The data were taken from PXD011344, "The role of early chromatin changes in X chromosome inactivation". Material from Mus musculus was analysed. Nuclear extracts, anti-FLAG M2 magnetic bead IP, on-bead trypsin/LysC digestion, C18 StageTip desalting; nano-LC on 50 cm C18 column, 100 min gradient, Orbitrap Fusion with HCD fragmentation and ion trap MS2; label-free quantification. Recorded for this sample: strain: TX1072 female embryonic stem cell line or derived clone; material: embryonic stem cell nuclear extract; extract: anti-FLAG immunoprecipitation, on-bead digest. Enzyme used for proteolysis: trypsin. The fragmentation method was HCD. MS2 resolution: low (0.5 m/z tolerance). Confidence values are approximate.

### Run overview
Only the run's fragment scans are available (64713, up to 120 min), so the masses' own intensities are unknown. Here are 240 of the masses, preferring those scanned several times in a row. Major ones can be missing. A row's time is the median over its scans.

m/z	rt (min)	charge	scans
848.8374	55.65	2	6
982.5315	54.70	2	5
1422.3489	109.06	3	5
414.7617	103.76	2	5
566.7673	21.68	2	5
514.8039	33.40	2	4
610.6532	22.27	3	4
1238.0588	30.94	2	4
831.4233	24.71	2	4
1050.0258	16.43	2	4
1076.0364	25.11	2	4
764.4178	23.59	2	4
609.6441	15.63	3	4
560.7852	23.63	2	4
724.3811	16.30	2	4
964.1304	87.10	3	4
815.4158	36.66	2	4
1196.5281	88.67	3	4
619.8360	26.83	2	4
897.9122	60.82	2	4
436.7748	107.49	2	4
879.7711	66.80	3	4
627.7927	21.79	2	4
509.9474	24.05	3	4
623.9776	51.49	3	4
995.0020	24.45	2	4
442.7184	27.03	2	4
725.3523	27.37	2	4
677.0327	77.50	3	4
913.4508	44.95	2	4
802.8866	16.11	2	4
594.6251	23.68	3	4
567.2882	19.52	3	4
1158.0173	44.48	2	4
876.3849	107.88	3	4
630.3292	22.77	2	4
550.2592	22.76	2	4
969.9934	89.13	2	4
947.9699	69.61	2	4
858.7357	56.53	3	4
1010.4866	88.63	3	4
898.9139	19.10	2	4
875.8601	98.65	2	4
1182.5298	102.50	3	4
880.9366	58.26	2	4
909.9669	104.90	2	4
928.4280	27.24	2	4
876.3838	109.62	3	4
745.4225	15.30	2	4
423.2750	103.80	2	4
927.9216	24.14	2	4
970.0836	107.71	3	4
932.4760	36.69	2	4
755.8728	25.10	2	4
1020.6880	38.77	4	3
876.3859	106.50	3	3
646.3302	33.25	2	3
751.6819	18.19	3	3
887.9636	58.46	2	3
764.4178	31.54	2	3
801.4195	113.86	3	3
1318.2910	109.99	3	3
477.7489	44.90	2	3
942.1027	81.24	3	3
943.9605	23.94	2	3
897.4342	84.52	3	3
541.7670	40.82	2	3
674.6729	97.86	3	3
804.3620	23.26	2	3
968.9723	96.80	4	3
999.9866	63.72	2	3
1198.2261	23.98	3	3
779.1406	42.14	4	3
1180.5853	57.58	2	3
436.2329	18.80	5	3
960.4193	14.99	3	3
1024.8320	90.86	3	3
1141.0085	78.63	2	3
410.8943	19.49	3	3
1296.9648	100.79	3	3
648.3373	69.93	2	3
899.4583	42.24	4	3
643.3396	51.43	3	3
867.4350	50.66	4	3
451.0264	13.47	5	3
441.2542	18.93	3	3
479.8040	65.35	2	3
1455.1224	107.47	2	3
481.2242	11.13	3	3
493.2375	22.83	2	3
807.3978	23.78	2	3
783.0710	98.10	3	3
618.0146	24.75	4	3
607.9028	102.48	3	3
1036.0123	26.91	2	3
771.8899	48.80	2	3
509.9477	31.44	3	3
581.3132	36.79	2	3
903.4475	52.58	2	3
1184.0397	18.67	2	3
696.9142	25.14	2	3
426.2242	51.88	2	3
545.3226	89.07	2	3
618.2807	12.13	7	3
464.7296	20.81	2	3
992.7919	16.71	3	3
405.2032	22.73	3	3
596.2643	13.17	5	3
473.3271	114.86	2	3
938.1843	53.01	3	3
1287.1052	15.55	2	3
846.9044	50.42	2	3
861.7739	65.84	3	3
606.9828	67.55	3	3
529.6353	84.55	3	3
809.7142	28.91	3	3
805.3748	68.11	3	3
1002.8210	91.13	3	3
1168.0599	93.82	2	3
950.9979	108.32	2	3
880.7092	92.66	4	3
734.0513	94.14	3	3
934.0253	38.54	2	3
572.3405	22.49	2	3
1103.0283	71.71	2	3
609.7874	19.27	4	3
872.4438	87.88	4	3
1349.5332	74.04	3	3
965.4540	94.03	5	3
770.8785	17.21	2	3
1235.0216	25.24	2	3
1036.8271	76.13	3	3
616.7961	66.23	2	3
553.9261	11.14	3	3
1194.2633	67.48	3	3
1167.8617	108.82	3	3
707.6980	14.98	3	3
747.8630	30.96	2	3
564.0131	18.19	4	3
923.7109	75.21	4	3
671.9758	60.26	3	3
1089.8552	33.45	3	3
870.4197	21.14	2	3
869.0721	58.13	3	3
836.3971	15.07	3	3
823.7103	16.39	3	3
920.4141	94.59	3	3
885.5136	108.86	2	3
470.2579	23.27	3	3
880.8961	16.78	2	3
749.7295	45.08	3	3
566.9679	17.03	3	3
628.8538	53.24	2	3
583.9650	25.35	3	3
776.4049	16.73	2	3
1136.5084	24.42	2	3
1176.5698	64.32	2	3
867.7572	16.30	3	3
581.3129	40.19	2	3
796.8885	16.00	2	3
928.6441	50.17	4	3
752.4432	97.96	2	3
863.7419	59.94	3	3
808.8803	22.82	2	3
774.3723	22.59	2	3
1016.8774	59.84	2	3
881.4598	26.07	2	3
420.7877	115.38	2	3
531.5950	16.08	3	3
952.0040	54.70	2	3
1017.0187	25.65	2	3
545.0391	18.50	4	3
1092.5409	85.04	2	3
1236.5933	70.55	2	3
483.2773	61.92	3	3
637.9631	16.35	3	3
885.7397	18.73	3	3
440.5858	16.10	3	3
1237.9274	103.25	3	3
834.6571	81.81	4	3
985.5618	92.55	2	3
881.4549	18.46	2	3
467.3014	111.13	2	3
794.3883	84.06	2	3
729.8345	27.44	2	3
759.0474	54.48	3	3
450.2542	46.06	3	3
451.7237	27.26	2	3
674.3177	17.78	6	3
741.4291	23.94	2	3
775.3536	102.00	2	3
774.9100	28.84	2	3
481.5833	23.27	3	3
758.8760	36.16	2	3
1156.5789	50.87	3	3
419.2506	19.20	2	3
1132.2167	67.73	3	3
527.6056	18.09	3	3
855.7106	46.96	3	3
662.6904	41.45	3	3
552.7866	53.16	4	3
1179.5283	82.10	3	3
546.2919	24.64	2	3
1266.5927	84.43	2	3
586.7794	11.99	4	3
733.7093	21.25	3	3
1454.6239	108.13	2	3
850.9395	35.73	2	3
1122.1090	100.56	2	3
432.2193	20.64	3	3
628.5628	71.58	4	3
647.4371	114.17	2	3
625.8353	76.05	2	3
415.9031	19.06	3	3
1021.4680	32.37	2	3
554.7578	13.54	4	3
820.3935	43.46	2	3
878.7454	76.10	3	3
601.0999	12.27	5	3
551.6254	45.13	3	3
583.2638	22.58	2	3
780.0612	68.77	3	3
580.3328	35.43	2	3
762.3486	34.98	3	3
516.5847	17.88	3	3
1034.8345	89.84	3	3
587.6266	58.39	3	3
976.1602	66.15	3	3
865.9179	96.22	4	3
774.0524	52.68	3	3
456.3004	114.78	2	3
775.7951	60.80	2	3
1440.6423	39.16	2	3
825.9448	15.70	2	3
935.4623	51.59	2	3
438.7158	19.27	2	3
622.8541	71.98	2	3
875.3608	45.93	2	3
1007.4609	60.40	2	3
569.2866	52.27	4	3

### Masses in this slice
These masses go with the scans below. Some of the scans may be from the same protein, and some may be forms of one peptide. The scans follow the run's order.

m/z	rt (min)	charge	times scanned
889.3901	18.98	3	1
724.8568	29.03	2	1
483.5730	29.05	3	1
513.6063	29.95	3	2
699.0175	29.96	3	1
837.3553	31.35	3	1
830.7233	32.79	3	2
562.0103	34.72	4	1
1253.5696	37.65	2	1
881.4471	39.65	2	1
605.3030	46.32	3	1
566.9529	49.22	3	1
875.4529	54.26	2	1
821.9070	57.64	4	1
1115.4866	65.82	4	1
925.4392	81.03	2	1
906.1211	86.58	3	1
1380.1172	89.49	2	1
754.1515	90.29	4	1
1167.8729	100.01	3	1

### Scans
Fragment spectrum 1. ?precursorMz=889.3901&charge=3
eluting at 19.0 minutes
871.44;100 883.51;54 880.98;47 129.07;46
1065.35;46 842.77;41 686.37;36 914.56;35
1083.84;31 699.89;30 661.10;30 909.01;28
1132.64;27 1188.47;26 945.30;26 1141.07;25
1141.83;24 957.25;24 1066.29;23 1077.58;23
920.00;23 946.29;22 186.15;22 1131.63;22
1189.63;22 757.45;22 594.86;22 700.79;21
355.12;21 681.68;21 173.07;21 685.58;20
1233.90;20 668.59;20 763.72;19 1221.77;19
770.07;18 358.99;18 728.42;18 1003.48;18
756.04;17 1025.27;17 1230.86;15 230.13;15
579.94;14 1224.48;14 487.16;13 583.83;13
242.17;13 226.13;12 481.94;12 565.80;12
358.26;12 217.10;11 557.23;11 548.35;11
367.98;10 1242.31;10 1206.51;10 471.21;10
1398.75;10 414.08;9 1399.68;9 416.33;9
Peak annotations: y5 at 548.35, y9 2+ at 481.94, y10 at 1077.58, y11 at 1206.51, y12 2+ at 668.59, y20 2+ at 1083.84, y21 2+ at 1141.07, y23 2+ at 1233.90, b8 at 728.42, y11-H2O at 1188.47, a2 at 173.07, a3 at 230.13, a4 at 358.26, p-H2O 3+ at 883.51, y11-H2O iso1 at 1189.63
Best hit: SLGKDGGLDDDEEEEDLDEGSGTKR (confidence 99%)
Protein: General transcription factor 3C polypeptide 1 (Gtf3c1, Q8K284)

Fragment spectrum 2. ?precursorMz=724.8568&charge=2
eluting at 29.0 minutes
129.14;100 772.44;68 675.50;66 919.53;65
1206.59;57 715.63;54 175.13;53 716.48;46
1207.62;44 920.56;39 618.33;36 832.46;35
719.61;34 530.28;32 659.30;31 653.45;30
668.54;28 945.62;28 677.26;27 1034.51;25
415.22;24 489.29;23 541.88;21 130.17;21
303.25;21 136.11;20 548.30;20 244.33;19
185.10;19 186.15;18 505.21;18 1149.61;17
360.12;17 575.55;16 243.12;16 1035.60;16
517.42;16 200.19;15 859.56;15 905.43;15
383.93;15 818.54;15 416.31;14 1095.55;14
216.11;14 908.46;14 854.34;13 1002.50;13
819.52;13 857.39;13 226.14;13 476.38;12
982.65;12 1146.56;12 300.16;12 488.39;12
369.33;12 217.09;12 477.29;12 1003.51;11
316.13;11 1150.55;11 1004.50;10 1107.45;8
Peak annotations: y1 at 175.13, y2 at 303.25, y3 at 489.29, y4 at 675.50, y5 at 772.44, y6 at 919.53, y7 at 1034.51, y8 at 1149.61, y8 2+ at 575.55, y9 at 1206.59, b3 at 243.12, b4 at 300.16, b5 at 415.22, b6 at 530.28, b7 at 677.26, b10 at 1146.56, b3-NH3 at 226.14, b7-H2O at 659.30, p-H2O 2+ at 715.63, y6 iso1 at 920.56, y7 iso1 at 1035.60, y8 iso1 at 1150.55, y9 iso1 at 1207.62
Best hit: GGKGDDFPWWKR (confidence 99%)
Protein: Mitochondrial inner membrane m-AAA protease component AFG3L1 (Afg3l1, Q920A7)

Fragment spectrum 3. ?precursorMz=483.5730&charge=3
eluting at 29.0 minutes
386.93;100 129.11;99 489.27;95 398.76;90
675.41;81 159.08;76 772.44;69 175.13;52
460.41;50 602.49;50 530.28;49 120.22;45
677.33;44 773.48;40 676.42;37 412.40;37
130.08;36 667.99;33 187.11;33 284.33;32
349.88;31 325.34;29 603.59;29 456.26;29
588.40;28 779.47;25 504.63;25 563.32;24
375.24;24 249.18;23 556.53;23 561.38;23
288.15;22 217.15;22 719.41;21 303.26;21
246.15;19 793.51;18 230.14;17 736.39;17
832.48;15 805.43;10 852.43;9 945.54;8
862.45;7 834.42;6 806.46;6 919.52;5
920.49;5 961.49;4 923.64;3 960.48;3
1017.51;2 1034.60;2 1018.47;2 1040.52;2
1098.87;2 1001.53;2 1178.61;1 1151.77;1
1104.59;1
The same neutral mass as scan 2, in a different charge state and at about the same time. Shared peaks include scan 2's b7, y1, y2, y3, y4, y5, y6 and y7.
Peak annotations: y1 at 175.13, y2 at 303.26, y3 at 489.27, y4 at 675.41, y5 at 772.44, y5 2+ at 386.93, y6 at 919.52, y6 2+ at 460.41, y7 at 1034.60, y10 2+ at 667.99, b6 at 530.28, b7 at 677.33, b9 at 960.48, imm(F) at 120.22, imm(W) at 159.08, y4 iso1 at 676.42, y5 iso1 at 773.48
Best hit: GGKGDDFPWWKR (confidence 99%)
Protein: Mitochondrial inner membrane m-AAA protease component AFG3L1 (Afg3l1, Q920A7)

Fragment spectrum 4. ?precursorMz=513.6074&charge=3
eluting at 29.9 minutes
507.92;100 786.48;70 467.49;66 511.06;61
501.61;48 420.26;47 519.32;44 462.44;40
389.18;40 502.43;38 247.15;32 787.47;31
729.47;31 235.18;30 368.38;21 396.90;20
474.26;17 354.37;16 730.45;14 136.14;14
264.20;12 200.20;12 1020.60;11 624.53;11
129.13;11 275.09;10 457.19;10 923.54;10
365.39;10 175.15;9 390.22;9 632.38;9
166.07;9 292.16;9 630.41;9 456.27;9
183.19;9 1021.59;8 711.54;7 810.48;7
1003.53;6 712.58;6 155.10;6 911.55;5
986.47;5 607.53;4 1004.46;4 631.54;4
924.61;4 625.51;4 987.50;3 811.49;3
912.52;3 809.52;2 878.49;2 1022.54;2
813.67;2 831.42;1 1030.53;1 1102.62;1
Peak annotations: y1 at 175.15, y4 at 420.26, y6 at 632.38, y7 at 729.47, y7 2+ at 365.39, y8 at 786.48, y9 at 923.54, y9 2+ at 462.44, y12 2+ at 624.53, b2 at 292.16, b7 at 810.48, y7-H2O at 711.54, b2-NH3 at 275.09, b3-NH3 at 389.18, b7-H2O 2+ at 396.90, b10-NH3 at 1102.62, a2 at 264.20, y10 2+ or b9 2+ at 511.06, y5 or b4 at 519.32, y10 or b9 at 1020.60, p-H2O 3+ at 507.92, imm(Y) at 136.14, b3-NH3 iso1 at 390.22, y7 iso1 at 730.45, y8 iso1 at 787.47, b7 iso1 at 811.49, y9 iso1 at 924.61
Best hit: QYNIPHGPIVGSTR (confidence 99%)
Protein: Emerin (Emd, O08579)

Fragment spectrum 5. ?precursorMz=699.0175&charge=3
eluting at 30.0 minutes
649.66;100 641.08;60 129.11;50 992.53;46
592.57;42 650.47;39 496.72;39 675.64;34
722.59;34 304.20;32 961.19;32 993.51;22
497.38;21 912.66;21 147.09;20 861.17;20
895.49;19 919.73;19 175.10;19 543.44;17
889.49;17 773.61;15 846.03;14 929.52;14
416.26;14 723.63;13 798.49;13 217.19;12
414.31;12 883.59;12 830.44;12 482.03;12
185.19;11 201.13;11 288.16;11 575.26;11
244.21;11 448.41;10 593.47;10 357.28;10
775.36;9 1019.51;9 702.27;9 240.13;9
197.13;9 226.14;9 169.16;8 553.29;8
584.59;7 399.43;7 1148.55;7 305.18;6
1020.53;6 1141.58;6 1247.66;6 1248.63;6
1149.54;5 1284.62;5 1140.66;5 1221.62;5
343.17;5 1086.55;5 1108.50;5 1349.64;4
Peak annotations: y1 at 147.09, y2 at 244.21, y8 at 798.49, y9 at 895.49, y9 2+ at 448.41, y10 at 992.53, y10 2+ at 496.72, y17 2+ at 861.17, y18 2+ at 912.66, y19 2+ at 961.19, b2 at 175.10, b13 2+ at 649.66, y1-H2O at 129.11, y2-H2O at 226.14, b4-H2O at 357.28, b11-NH3 at 1086.55, b11-H2O 2+ at 543.44, y19 3+ or b13-NH3 2+ at 641.08, y10 iso1 at 993.51
Best hit: SSPCSTGEILKPPPPSEGSPK (confidence 90%)
Protein: Calmodulin-regulated spectrin-associated protein 3 (Camsap3, Q80VC9)

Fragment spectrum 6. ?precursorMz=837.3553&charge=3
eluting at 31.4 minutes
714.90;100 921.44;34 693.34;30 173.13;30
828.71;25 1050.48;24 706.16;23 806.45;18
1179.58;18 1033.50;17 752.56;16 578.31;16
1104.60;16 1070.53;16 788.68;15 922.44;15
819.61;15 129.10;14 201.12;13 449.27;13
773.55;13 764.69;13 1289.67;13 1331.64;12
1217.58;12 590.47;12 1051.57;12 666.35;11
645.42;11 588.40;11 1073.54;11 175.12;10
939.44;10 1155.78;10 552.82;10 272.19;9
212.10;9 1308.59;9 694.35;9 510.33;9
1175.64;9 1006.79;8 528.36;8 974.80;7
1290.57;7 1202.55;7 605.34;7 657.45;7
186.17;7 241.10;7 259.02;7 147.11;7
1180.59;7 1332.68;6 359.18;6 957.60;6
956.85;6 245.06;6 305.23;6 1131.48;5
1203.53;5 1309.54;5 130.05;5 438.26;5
Relative to scan 1, this peptide measures about 156.10 Da lighter. Shifted by that mass, divided by the ion's charge: that scan's y10 to 921.44 (y9 here), y11 to 1050.48 (y10 here), y12 2+ to 590.47 (y11 2+ here), y23 2+ to 1155.78 (y22 2+ here).
Peak annotations: y1 at 147.11, y3 at 305.23, y5 at 449.27, y6 at 578.31, y7 at 693.34, y8 at 806.45, y9 at 921.44, y10 at 1050.48, y11 at 1179.58, y11 2+ at 590.47, y12 at 1308.59, y22 2+ at 1155.78, b2 at 201.12, b11 at 1073.54, b12 at 1202.55, b13 at 1331.64, b13 2+ at 666.35, y1-H2O at 129.10, y10-NH3 at 1033.50, y17-H2O 2+ at 939.44, b13-H2O 2+ at 657.45, a2 at 173.13, y7 iso1 at 694.35, y9 iso1 at 922.44, y10 iso1 at 1051.57, y11 iso1 at 1180.59, b12 iso1 at 1203.53, y12 iso1 at 1309.54, b13 iso1 at 1332.68
Best hit: SLGKDGGLDDDEEEEDLDEGSGTK (confidence 99%)
Protein: General transcription factor 3C polypeptide 1 (Gtf3c1, Q8K284)

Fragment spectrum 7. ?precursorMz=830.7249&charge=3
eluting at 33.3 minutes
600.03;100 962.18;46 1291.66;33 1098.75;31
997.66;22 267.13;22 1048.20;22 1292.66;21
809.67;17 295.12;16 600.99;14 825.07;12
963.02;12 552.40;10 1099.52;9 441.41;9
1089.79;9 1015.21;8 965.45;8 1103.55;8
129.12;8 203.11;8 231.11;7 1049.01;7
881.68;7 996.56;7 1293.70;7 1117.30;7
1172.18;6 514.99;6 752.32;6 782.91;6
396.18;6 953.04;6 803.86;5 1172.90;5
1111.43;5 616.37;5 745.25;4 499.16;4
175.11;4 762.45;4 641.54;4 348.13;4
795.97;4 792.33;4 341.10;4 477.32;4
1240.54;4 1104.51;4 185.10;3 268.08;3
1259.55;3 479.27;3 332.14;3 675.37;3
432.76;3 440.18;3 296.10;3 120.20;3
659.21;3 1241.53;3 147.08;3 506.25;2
Peak annotations: y1 at 175.11, y6 at 762.45, y9 at 1103.55, y9 2+ at 552.40, y16 2+ at 1015.21, y18 2+ at 1117.30, b11 at 1259.55, b9-H2O at 997.66, p-H2O 3+ at 825.07, imm(F) at 120.20, y9 iso1 at 1104.51
Best hit: SGLGFFYKDEDKPEDEMAQKR (confidence 90%)
Protein: Calmodulin-regulated spectrin-associated protein 3 (Camsap3, Q80VC9)

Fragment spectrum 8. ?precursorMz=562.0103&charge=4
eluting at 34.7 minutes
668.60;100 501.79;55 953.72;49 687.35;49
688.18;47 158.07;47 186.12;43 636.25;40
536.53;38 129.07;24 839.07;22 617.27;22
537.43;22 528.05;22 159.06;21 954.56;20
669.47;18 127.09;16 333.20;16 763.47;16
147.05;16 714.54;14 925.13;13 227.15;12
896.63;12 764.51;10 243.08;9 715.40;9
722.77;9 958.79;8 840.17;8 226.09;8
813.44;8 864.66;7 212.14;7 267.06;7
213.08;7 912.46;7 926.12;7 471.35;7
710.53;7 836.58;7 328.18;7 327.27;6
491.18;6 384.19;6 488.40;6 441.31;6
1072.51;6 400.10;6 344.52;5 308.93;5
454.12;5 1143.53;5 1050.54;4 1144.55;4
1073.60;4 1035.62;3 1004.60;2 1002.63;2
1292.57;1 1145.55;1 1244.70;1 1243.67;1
Peak annotations: y1 at 147.05, y2 at 333.20, y4 2+ at 308.93, y5 at 763.47, y11 at 1292.57, y15 2+ at 839.07, y16 2+ at 896.63, y17 2+ at 925.13, y17 3+ at 617.27, y18 2+ at 953.72, y18 3+ at 636.25, y19 3+ at 668.60, y20 3+ at 687.35, b2 at 186.12, b3 at 243.08, b6 at 454.12, y1-H2O at 129.07, b3-NH3 at 226.09, a2 at 158.07, y5 iso1 at 764.51
Best hit: NAGPGGDGGNRGGKGDDFPWWK (confidence 99%)
Protein: Mitochondrial inner membrane m-AAA protease component AFG3L1 (Afg3l1, Q920A7)

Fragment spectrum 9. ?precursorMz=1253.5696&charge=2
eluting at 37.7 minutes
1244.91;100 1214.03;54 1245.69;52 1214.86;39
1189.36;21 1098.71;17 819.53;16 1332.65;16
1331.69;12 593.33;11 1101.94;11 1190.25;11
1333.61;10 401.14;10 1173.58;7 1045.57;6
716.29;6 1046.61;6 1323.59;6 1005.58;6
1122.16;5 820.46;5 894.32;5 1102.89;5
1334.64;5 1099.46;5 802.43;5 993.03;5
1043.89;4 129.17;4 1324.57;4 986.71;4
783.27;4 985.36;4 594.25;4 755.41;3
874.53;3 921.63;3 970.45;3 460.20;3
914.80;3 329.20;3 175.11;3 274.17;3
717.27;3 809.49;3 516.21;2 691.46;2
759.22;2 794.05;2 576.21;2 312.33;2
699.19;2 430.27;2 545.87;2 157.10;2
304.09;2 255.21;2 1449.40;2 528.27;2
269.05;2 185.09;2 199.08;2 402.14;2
Peak annotations: y1 at 175.11, y3 at 329.20, y4 at 430.27, y5 at 593.33, y7 at 819.53, y9 at 1005.58, y11 at 1173.58, y22 2+ at 1189.36, b3 at 401.14, b5 at 716.29, b12 at 1333.61, y1-H2O at 157.10, y2-NH3 at 255.21, y5-NH3 at 576.21, y21-H2O 2+ at 1101.94, b5-NH3 at 699.19, p-H2O 2+ at 1244.91, b3 iso1 at 402.14, y5 iso1 at 594.25, b5 iso1 at 717.27, y7 iso1 at 820.46, b12 iso1 at 1334.64
Best hit: ERDWENGSNASSPASVPEYTGPR (confidence 90%)
Protein: Calmodulin-regulated spectrin-associated protein 3 (Camsap3, Q80VC9)

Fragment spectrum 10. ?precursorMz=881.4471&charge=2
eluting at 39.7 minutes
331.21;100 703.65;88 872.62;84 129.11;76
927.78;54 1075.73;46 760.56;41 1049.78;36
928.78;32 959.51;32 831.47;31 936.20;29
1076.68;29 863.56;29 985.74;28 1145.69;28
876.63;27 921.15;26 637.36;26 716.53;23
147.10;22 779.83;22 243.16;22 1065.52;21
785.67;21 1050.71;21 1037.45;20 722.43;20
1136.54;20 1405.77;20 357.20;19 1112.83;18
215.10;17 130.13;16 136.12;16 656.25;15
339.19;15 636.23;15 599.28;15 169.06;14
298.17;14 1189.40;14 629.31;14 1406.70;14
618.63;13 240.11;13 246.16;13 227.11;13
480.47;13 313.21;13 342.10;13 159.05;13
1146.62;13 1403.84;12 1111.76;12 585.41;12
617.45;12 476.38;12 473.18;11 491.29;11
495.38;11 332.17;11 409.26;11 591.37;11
Peak annotations: y1 at 147.10, y3 at 331.21, y9 at 831.47, y10 at 959.51, y10 2+ at 480.47, y11 at 1145.69, y13 at 1405.77, y13 2+ at 703.65, y14 2+ at 760.56, b2 at 243.16, b3 at 357.20, b5 at 617.45, y1-H2O at 129.11, y3-H2O at 313.21, y6-NH3 at 585.41, b3-H2O at 339.19, b5-H2O at 599.28, a2 at 215.10, y8 or b13 2+ at 716.53, p-H2O 2+ at 872.62, imm(Y) at 136.12, imm(W) at 159.05, y11 iso1 at 1146.62, y13 iso1 at 1406.70
Best hit: ELNPYWKDGGTGLPSK (confidence 99%)
Protein: CWF19-like protein 2 (Cwf19l2, Q8BG79)

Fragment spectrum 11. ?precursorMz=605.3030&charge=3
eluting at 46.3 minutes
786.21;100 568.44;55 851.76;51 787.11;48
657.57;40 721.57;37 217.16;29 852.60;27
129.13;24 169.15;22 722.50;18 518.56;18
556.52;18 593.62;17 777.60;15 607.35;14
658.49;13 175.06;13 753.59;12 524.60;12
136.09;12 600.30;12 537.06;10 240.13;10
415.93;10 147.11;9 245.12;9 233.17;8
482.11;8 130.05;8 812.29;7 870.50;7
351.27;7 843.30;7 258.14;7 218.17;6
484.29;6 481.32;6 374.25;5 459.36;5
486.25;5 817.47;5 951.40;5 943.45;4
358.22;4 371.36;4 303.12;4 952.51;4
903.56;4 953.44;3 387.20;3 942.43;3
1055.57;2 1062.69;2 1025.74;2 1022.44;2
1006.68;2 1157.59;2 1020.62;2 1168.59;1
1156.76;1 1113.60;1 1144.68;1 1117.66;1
Peak annotations: none made
Best hit: no confident match

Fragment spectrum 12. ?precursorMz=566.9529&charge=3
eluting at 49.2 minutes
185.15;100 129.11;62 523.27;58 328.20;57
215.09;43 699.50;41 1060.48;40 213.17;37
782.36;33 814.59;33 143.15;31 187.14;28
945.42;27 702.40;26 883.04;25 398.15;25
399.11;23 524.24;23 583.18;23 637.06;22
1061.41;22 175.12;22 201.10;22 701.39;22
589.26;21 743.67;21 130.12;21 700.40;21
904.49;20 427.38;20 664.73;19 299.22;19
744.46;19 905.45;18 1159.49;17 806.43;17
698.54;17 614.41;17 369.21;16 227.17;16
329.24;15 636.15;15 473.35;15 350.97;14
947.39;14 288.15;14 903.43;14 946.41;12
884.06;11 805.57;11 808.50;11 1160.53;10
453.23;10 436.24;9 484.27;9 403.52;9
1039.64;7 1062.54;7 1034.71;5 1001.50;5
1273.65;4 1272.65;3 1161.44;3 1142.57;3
Peak annotations: y1 at 175.12, y4 at 523.27, y7 at 782.36, y8 at 945.42, y8 2+ at 473.35, y9 at 1060.48, y10 at 1159.49, y11 at 1272.65, y11 2+ at 637.06, b2 at 213.17, b3 at 328.20, b4 at 427.38, b11 2+ at 589.26, b12 at 1273.65, y10-NH3 at 1142.57, a2 at 185.15, y4 iso1 at 524.24, y8 iso1 at 946.41, y9 iso1 at 1061.41, y10 iso1 at 1160.53
Best hit: LVDVLVDYGSDPNHR (confidence 99%)
Protein: Inactive serine/threonine-protein kinase TEX14 (Tex14, Q7M6U3)

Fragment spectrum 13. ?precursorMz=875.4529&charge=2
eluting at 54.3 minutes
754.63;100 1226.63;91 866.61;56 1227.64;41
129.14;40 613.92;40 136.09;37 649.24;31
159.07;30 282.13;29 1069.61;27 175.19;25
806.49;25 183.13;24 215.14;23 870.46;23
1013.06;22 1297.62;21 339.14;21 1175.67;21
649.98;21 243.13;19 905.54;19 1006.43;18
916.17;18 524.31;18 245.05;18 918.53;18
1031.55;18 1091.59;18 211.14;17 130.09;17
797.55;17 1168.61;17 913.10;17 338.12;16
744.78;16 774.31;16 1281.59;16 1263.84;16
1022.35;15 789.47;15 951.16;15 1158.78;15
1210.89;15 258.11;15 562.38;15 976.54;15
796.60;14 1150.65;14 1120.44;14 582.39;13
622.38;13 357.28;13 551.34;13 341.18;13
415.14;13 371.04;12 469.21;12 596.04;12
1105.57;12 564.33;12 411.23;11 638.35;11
Peak annotations: y1 at 175.19, y5 at 564.33, y7 at 806.49, y8 at 905.54, y11 at 1226.63, y11 2+ at 613.92, y12 at 1297.62, y12 2+ at 649.24, y14 2+ at 754.63, b2 at 243.13, b5 at 524.31, b11-H2O at 1168.61, a2 at 215.14, p-H2O 2+ at 866.61, y11 iso1 at 1227.64
Best hit: ELPIAPSHVLEMSGNR (confidence 90%)
Protein: RNA-binding protein 33 (Rbm33, Q9CXK9)

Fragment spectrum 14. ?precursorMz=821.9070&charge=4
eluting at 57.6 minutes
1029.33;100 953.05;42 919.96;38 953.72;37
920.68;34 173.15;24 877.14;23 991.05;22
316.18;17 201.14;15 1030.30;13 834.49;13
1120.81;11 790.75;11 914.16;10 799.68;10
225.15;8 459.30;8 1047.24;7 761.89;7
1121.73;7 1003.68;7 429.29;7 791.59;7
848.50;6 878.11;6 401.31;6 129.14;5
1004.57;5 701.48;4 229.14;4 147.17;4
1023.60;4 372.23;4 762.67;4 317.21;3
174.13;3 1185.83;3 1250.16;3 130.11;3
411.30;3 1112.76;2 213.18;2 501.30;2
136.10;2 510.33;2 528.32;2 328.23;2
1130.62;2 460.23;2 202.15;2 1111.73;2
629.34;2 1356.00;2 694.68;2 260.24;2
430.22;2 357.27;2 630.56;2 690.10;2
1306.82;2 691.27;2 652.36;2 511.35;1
Peak annotations: y1 at 147.17, y2 at 260.24, y21 3+ at 761.89, y22 2+ at 1185.83, y22 3+ at 790.75, y24 3+ at 877.14, y25 3+ at 919.96, y26 3+ at 953.05, b2 at 201.14, b3 at 316.18, b4 at 429.29, b11 at 1130.62, y1-H2O at 129.14, b4-H2O at 411.30, b5-H2O at 510.33, a2 at 173.15, b17 2+ or b24 3+ at 914.16, b4 iso1 at 430.22
Best hit: TVDIVEEESGAPGEEQRRWEEAQLGAASLK (confidence 99%)
Protein: Pre-mRNA-splicing factor ATP-dependent RNA helicase DHX16 (Dhx16, Q921Y1)

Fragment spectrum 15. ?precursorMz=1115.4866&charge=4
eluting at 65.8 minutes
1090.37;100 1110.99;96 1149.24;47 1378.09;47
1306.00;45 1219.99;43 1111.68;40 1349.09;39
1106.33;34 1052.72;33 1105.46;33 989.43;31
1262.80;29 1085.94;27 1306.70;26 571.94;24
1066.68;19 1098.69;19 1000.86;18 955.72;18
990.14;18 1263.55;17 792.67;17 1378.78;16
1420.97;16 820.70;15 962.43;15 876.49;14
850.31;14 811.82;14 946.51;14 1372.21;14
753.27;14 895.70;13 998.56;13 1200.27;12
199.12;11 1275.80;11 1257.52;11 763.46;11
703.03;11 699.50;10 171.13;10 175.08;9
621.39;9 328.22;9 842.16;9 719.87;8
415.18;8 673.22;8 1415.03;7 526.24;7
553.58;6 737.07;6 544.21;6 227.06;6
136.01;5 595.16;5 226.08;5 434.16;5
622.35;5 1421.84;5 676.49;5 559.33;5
Peak annotations: y1 at 175.08, y3 at 434.16, y5 at 676.49, y6 at 763.46, y7 at 876.49, y9 2+ at 571.94, y10 2+ at 621.39, y11 2+ at 703.03, y13 2+ at 842.16, y15 2+ at 955.72, y18 2+ at 1098.69, y21 2+ at 1257.52, y27 3+ at 1105.46, y30 3+ at 1219.99, y31 3+ at 1262.80, y34 3+ at 1378.09, y35 3+ at 1420.97, b2 at 199.12, b3 at 328.22, b4 at 415.18, b5 at 544.21, b6 at 673.22, b5-H2O at 526.24, a2 at 171.13, p-H2O 4+ at 1110.99, imm(Y) at 136.01
Best hit: TPESEEENVEWETNRDDSDNGDINYDYVHELSLEMKR as its M+1 isotope (confidence 45%) / TPESEEENVEWETNRDDSDN[+0.9840]GDINYDYVHELSLEMKR (confidence 25%)
A deamidated peptide is hard to tell from a heavier isotope of the unmodified one.
Protein: Zinc finger CCCH domain-containing protein 13 (Zc3h13, E9Q784), if the peptide is right

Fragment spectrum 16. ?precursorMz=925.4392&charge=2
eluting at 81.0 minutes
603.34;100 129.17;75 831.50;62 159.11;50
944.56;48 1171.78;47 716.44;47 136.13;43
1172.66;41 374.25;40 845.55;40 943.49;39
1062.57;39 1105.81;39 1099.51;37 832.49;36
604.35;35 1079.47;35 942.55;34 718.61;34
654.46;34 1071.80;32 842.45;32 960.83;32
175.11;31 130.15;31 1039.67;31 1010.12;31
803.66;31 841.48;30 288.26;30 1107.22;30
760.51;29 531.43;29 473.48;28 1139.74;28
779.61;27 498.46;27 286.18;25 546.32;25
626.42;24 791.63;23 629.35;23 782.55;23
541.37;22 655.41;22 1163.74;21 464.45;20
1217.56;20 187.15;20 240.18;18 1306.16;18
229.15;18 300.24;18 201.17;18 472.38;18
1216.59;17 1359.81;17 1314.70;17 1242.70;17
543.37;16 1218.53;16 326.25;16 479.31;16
Peak annotations: none made
Best hit: no peptide assigned

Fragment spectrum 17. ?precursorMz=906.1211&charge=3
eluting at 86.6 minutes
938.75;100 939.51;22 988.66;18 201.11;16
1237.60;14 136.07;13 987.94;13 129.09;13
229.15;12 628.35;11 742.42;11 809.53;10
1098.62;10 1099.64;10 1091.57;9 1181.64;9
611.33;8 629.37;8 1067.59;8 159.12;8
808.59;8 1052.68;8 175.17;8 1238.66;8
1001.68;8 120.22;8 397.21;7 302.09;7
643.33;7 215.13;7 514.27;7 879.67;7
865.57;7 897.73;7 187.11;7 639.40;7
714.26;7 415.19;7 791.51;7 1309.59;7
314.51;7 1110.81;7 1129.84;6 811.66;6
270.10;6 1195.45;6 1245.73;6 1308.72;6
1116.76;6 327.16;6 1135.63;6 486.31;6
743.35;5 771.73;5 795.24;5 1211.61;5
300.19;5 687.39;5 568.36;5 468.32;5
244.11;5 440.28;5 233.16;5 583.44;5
Peak annotations: y3 at 397.21, y4 at 468.32, y7 at 865.57, y9 at 1067.59, y11 at 1237.60, y12 at 1308.72, y19 2+ at 938.75, y20 2+ at 987.94, b2 at 229.15, b7 at 742.42, y1-H2O at 129.09, b6-H2O at 611.33, a2 at 201.11, a3 at 300.19, imm(F) at 120.22, imm(Y) at 136.07, b7 iso1 at 743.35, y11 iso1 at 1238.66
Best hit: EVVDEGLVPGDGLGAAGLDSSFYAHLK (confidence 90%)
Protein: General transcription factor 3C polypeptide 1 (Gtf3c1, Q8K284)

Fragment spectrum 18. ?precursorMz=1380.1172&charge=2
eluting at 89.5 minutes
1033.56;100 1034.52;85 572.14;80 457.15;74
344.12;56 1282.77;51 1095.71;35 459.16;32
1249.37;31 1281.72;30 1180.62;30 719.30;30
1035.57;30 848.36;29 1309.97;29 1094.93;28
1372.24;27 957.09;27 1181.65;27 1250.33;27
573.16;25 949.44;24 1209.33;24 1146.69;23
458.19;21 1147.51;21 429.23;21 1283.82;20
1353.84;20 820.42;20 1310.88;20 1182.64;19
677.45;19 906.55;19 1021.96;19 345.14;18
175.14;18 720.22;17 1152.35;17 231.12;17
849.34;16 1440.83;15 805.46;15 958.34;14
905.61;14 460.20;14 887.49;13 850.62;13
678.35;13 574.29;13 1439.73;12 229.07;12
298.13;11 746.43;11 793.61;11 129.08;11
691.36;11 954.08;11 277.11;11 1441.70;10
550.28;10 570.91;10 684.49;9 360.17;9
Peak annotations: y6 at 677.45, y7 at 805.46, y9 at 1033.56, y10 at 1180.62, y11 at 1281.72, y13 at 1439.73, b2 at 229.07, b3 at 344.12, b4 at 457.15, b5 at 572.14, b6 at 719.30, b7 at 848.36, b8 at 949.44, b12 at 1249.37, y1-H2O at 129.08, a4 at 429.23, a6 at 691.36, b4 iso1 at 458.19, b5 iso1 at 573.16, b6 iso1 at 720.22, b7 iso1 at 849.34, y10 iso1 at 1181.65, b12 iso1 at 1250.33
Best hit: [+42.0106]-ADDLDFETGDAGASATFPMQCSALRK (confidence 99%)
Protein: Eukaryotic translation initiation factor 5A-1 (Eif5a, P63242)

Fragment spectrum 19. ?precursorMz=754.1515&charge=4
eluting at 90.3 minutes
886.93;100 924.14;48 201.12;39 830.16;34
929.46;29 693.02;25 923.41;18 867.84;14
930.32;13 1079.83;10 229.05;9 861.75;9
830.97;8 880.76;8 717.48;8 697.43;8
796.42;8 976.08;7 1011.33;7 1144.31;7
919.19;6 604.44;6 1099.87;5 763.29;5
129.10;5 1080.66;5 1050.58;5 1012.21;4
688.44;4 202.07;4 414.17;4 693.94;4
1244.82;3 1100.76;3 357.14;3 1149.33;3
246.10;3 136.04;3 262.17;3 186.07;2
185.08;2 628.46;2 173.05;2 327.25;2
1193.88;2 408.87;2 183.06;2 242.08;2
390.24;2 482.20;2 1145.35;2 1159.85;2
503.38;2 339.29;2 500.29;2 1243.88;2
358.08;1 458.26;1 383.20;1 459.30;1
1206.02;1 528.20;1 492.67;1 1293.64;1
Peak annotations: y2 at 262.17, y5 at 604.44, y6 at 717.48, y7 2+ at 408.87, y15 2+ at 861.75, y16 2+ at 919.19, y18 2+ at 1011.33, y19 2+ at 1079.83, y20 2+ at 1144.31, y20 3+ at 763.29, y21 2+ at 1193.88, y22 3+ at 830.16, y23 3+ at 867.84, y24 3+ at 886.93, y25 3+ at 929.46, b2 at 229.05, b3 at 357.14, b4 at 414.17, b6 at 628.46, b20 2+ at 1099.87, b21 2+ at 1149.33, y1-H2O at 129.10, y24-H2O 3+ at 880.76, y25-H2O 3+ at 923.41, a2 at 201.12
Best hit: DLQGLTVEHAIDSFREGETVVLTLKDK (confidence 99%)
Protein: U4/U6.U5 tri-snRNP-associated protein 1 (Sart1, Q9Z315)

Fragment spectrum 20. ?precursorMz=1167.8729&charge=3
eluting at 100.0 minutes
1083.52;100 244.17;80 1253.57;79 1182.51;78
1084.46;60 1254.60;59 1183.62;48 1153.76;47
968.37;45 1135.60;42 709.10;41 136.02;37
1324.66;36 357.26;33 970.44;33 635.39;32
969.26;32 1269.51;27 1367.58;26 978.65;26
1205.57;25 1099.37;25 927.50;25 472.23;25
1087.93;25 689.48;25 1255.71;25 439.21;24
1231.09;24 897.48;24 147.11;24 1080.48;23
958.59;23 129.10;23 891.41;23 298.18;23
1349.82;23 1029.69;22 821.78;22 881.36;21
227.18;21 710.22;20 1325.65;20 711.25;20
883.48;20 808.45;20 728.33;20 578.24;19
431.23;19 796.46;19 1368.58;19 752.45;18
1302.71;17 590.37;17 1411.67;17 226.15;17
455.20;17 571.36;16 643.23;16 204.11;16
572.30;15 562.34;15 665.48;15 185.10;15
Peak annotations: y1 at 147.11, y2 at 244.17, y3 at 357.26, y4 at 472.23, y5 at 635.39, y7 at 881.36, y8 at 968.37, y9 at 1083.52, y10 at 1182.51, y11 at 1253.57, y12 at 1324.66, y13 at 1411.67, b2 at 227.18, b26 2+ at 1367.58, y1-H2O at 129.10, y2-H2O at 226.15, b18-H2O 2+ at 978.65, imm(Y) at 136.02, y8 iso1 at 969.26, y9 iso1 at 1084.46, y10 iso1 at 1183.62, y11 iso1 at 1254.60, y12 iso1 at 1325.65
Best hit: LLP[+15.9949]PNSSSSSFSYQFSDLDSAAVDSDMYDLPK as its M+2 isotope (confidence 45%) / LLPP[+15.9949]NSSSSSFSYQFSDLDSAAVDSDMYDLPK as its M+2 isotope (confidence 45%)
Too few site-determining ions to place the modification firmly.
Protein: Emerin (Emd, O08579)

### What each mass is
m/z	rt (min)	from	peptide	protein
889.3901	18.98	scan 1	SLGKDGGLDDDEEEEDLDEGSGTKR	Gtf3c1
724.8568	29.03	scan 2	GGKGDDFPWWKR	Afg3l1
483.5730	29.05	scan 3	GGKGDDFPWWKR	Afg3l1
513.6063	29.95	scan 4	QYNIPHGPIVGSTR	Emd
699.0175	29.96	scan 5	SSPCSTGEILKPPPPSEGSPK	Camsap3
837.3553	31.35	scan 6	SLGKDGGLDDDEEEEDLDEGSGTK	Gtf3c1
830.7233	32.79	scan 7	SGLGFFYKDEDKPEDEMAQKR	Camsap3
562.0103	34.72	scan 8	NAGPGGDGGNRGGKGDDFPWWK	Afg3l1
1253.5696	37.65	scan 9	ERDWENGSNASSPASVPEYTGPR	Camsap3
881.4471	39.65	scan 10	ELNPYWKDGGTGLPSK	Cwf19l2
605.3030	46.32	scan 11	unlabelled	-
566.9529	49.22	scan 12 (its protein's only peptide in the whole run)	LVDVLVDYGSDPNHR	Tex14 (rests on one peptide)
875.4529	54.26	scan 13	ELPIAPSHVLEMSGNR	Rbm33
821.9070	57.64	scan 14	TVDIVEEESGAPGEEQRRWEEAQLGAASLK	Dhx16
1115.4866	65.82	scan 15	TPESEEENVEWETNRDDSDNGDINYDYVHELSLEMKR as its M+1 isotope (only a guess)	Zc3h13, if the peptide is right
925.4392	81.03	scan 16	unlabelled	-
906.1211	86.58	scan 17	EVVDEGLVPGDGLGAAGLDSSFYAHLK	Gtf3c1
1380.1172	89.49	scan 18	[+42.0106]-ADDLDFETGDAGASATFPMQCSALRK	Eif5a
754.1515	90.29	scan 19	DLQGLTVEHAIDSFREGETVVLTLKDK	Sart1
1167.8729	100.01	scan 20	LLP[+15.9949]PNSSSSSFSYQFSDLDSAAVDSDMYDLPK as its M+2 isotope (site uncertain)	Emd

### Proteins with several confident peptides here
- Scans 1, 6 and 17: 3 peptides of General transcription factor 3C polypeptide 1 (Gtf3c1, Q8K284). These scans cover residues 1097-1123 and 1599-1623 of its 2101 residues.
- Scans 2, 3 and 8: 2 peptides of Mitochondrial inner membrane m-AAA protease component AFG3L1 (Afg3l1, Q920A7). These scans cover residues 104-126 of its 789 residues.
- Scans 4 and 20: 2 peptides of Emerin (Emd, O08579). These scans cover residues 18-31 and 48-79 of its 259 residues.
- Scans 5, 7 and 9: 3 peptides of Calmodulin-regulated spectrin-associated protein 3 (Camsap3, Q80VC9). These scans cover residues 530-550, 881-901 and 1092-1114 of its 1252 residues.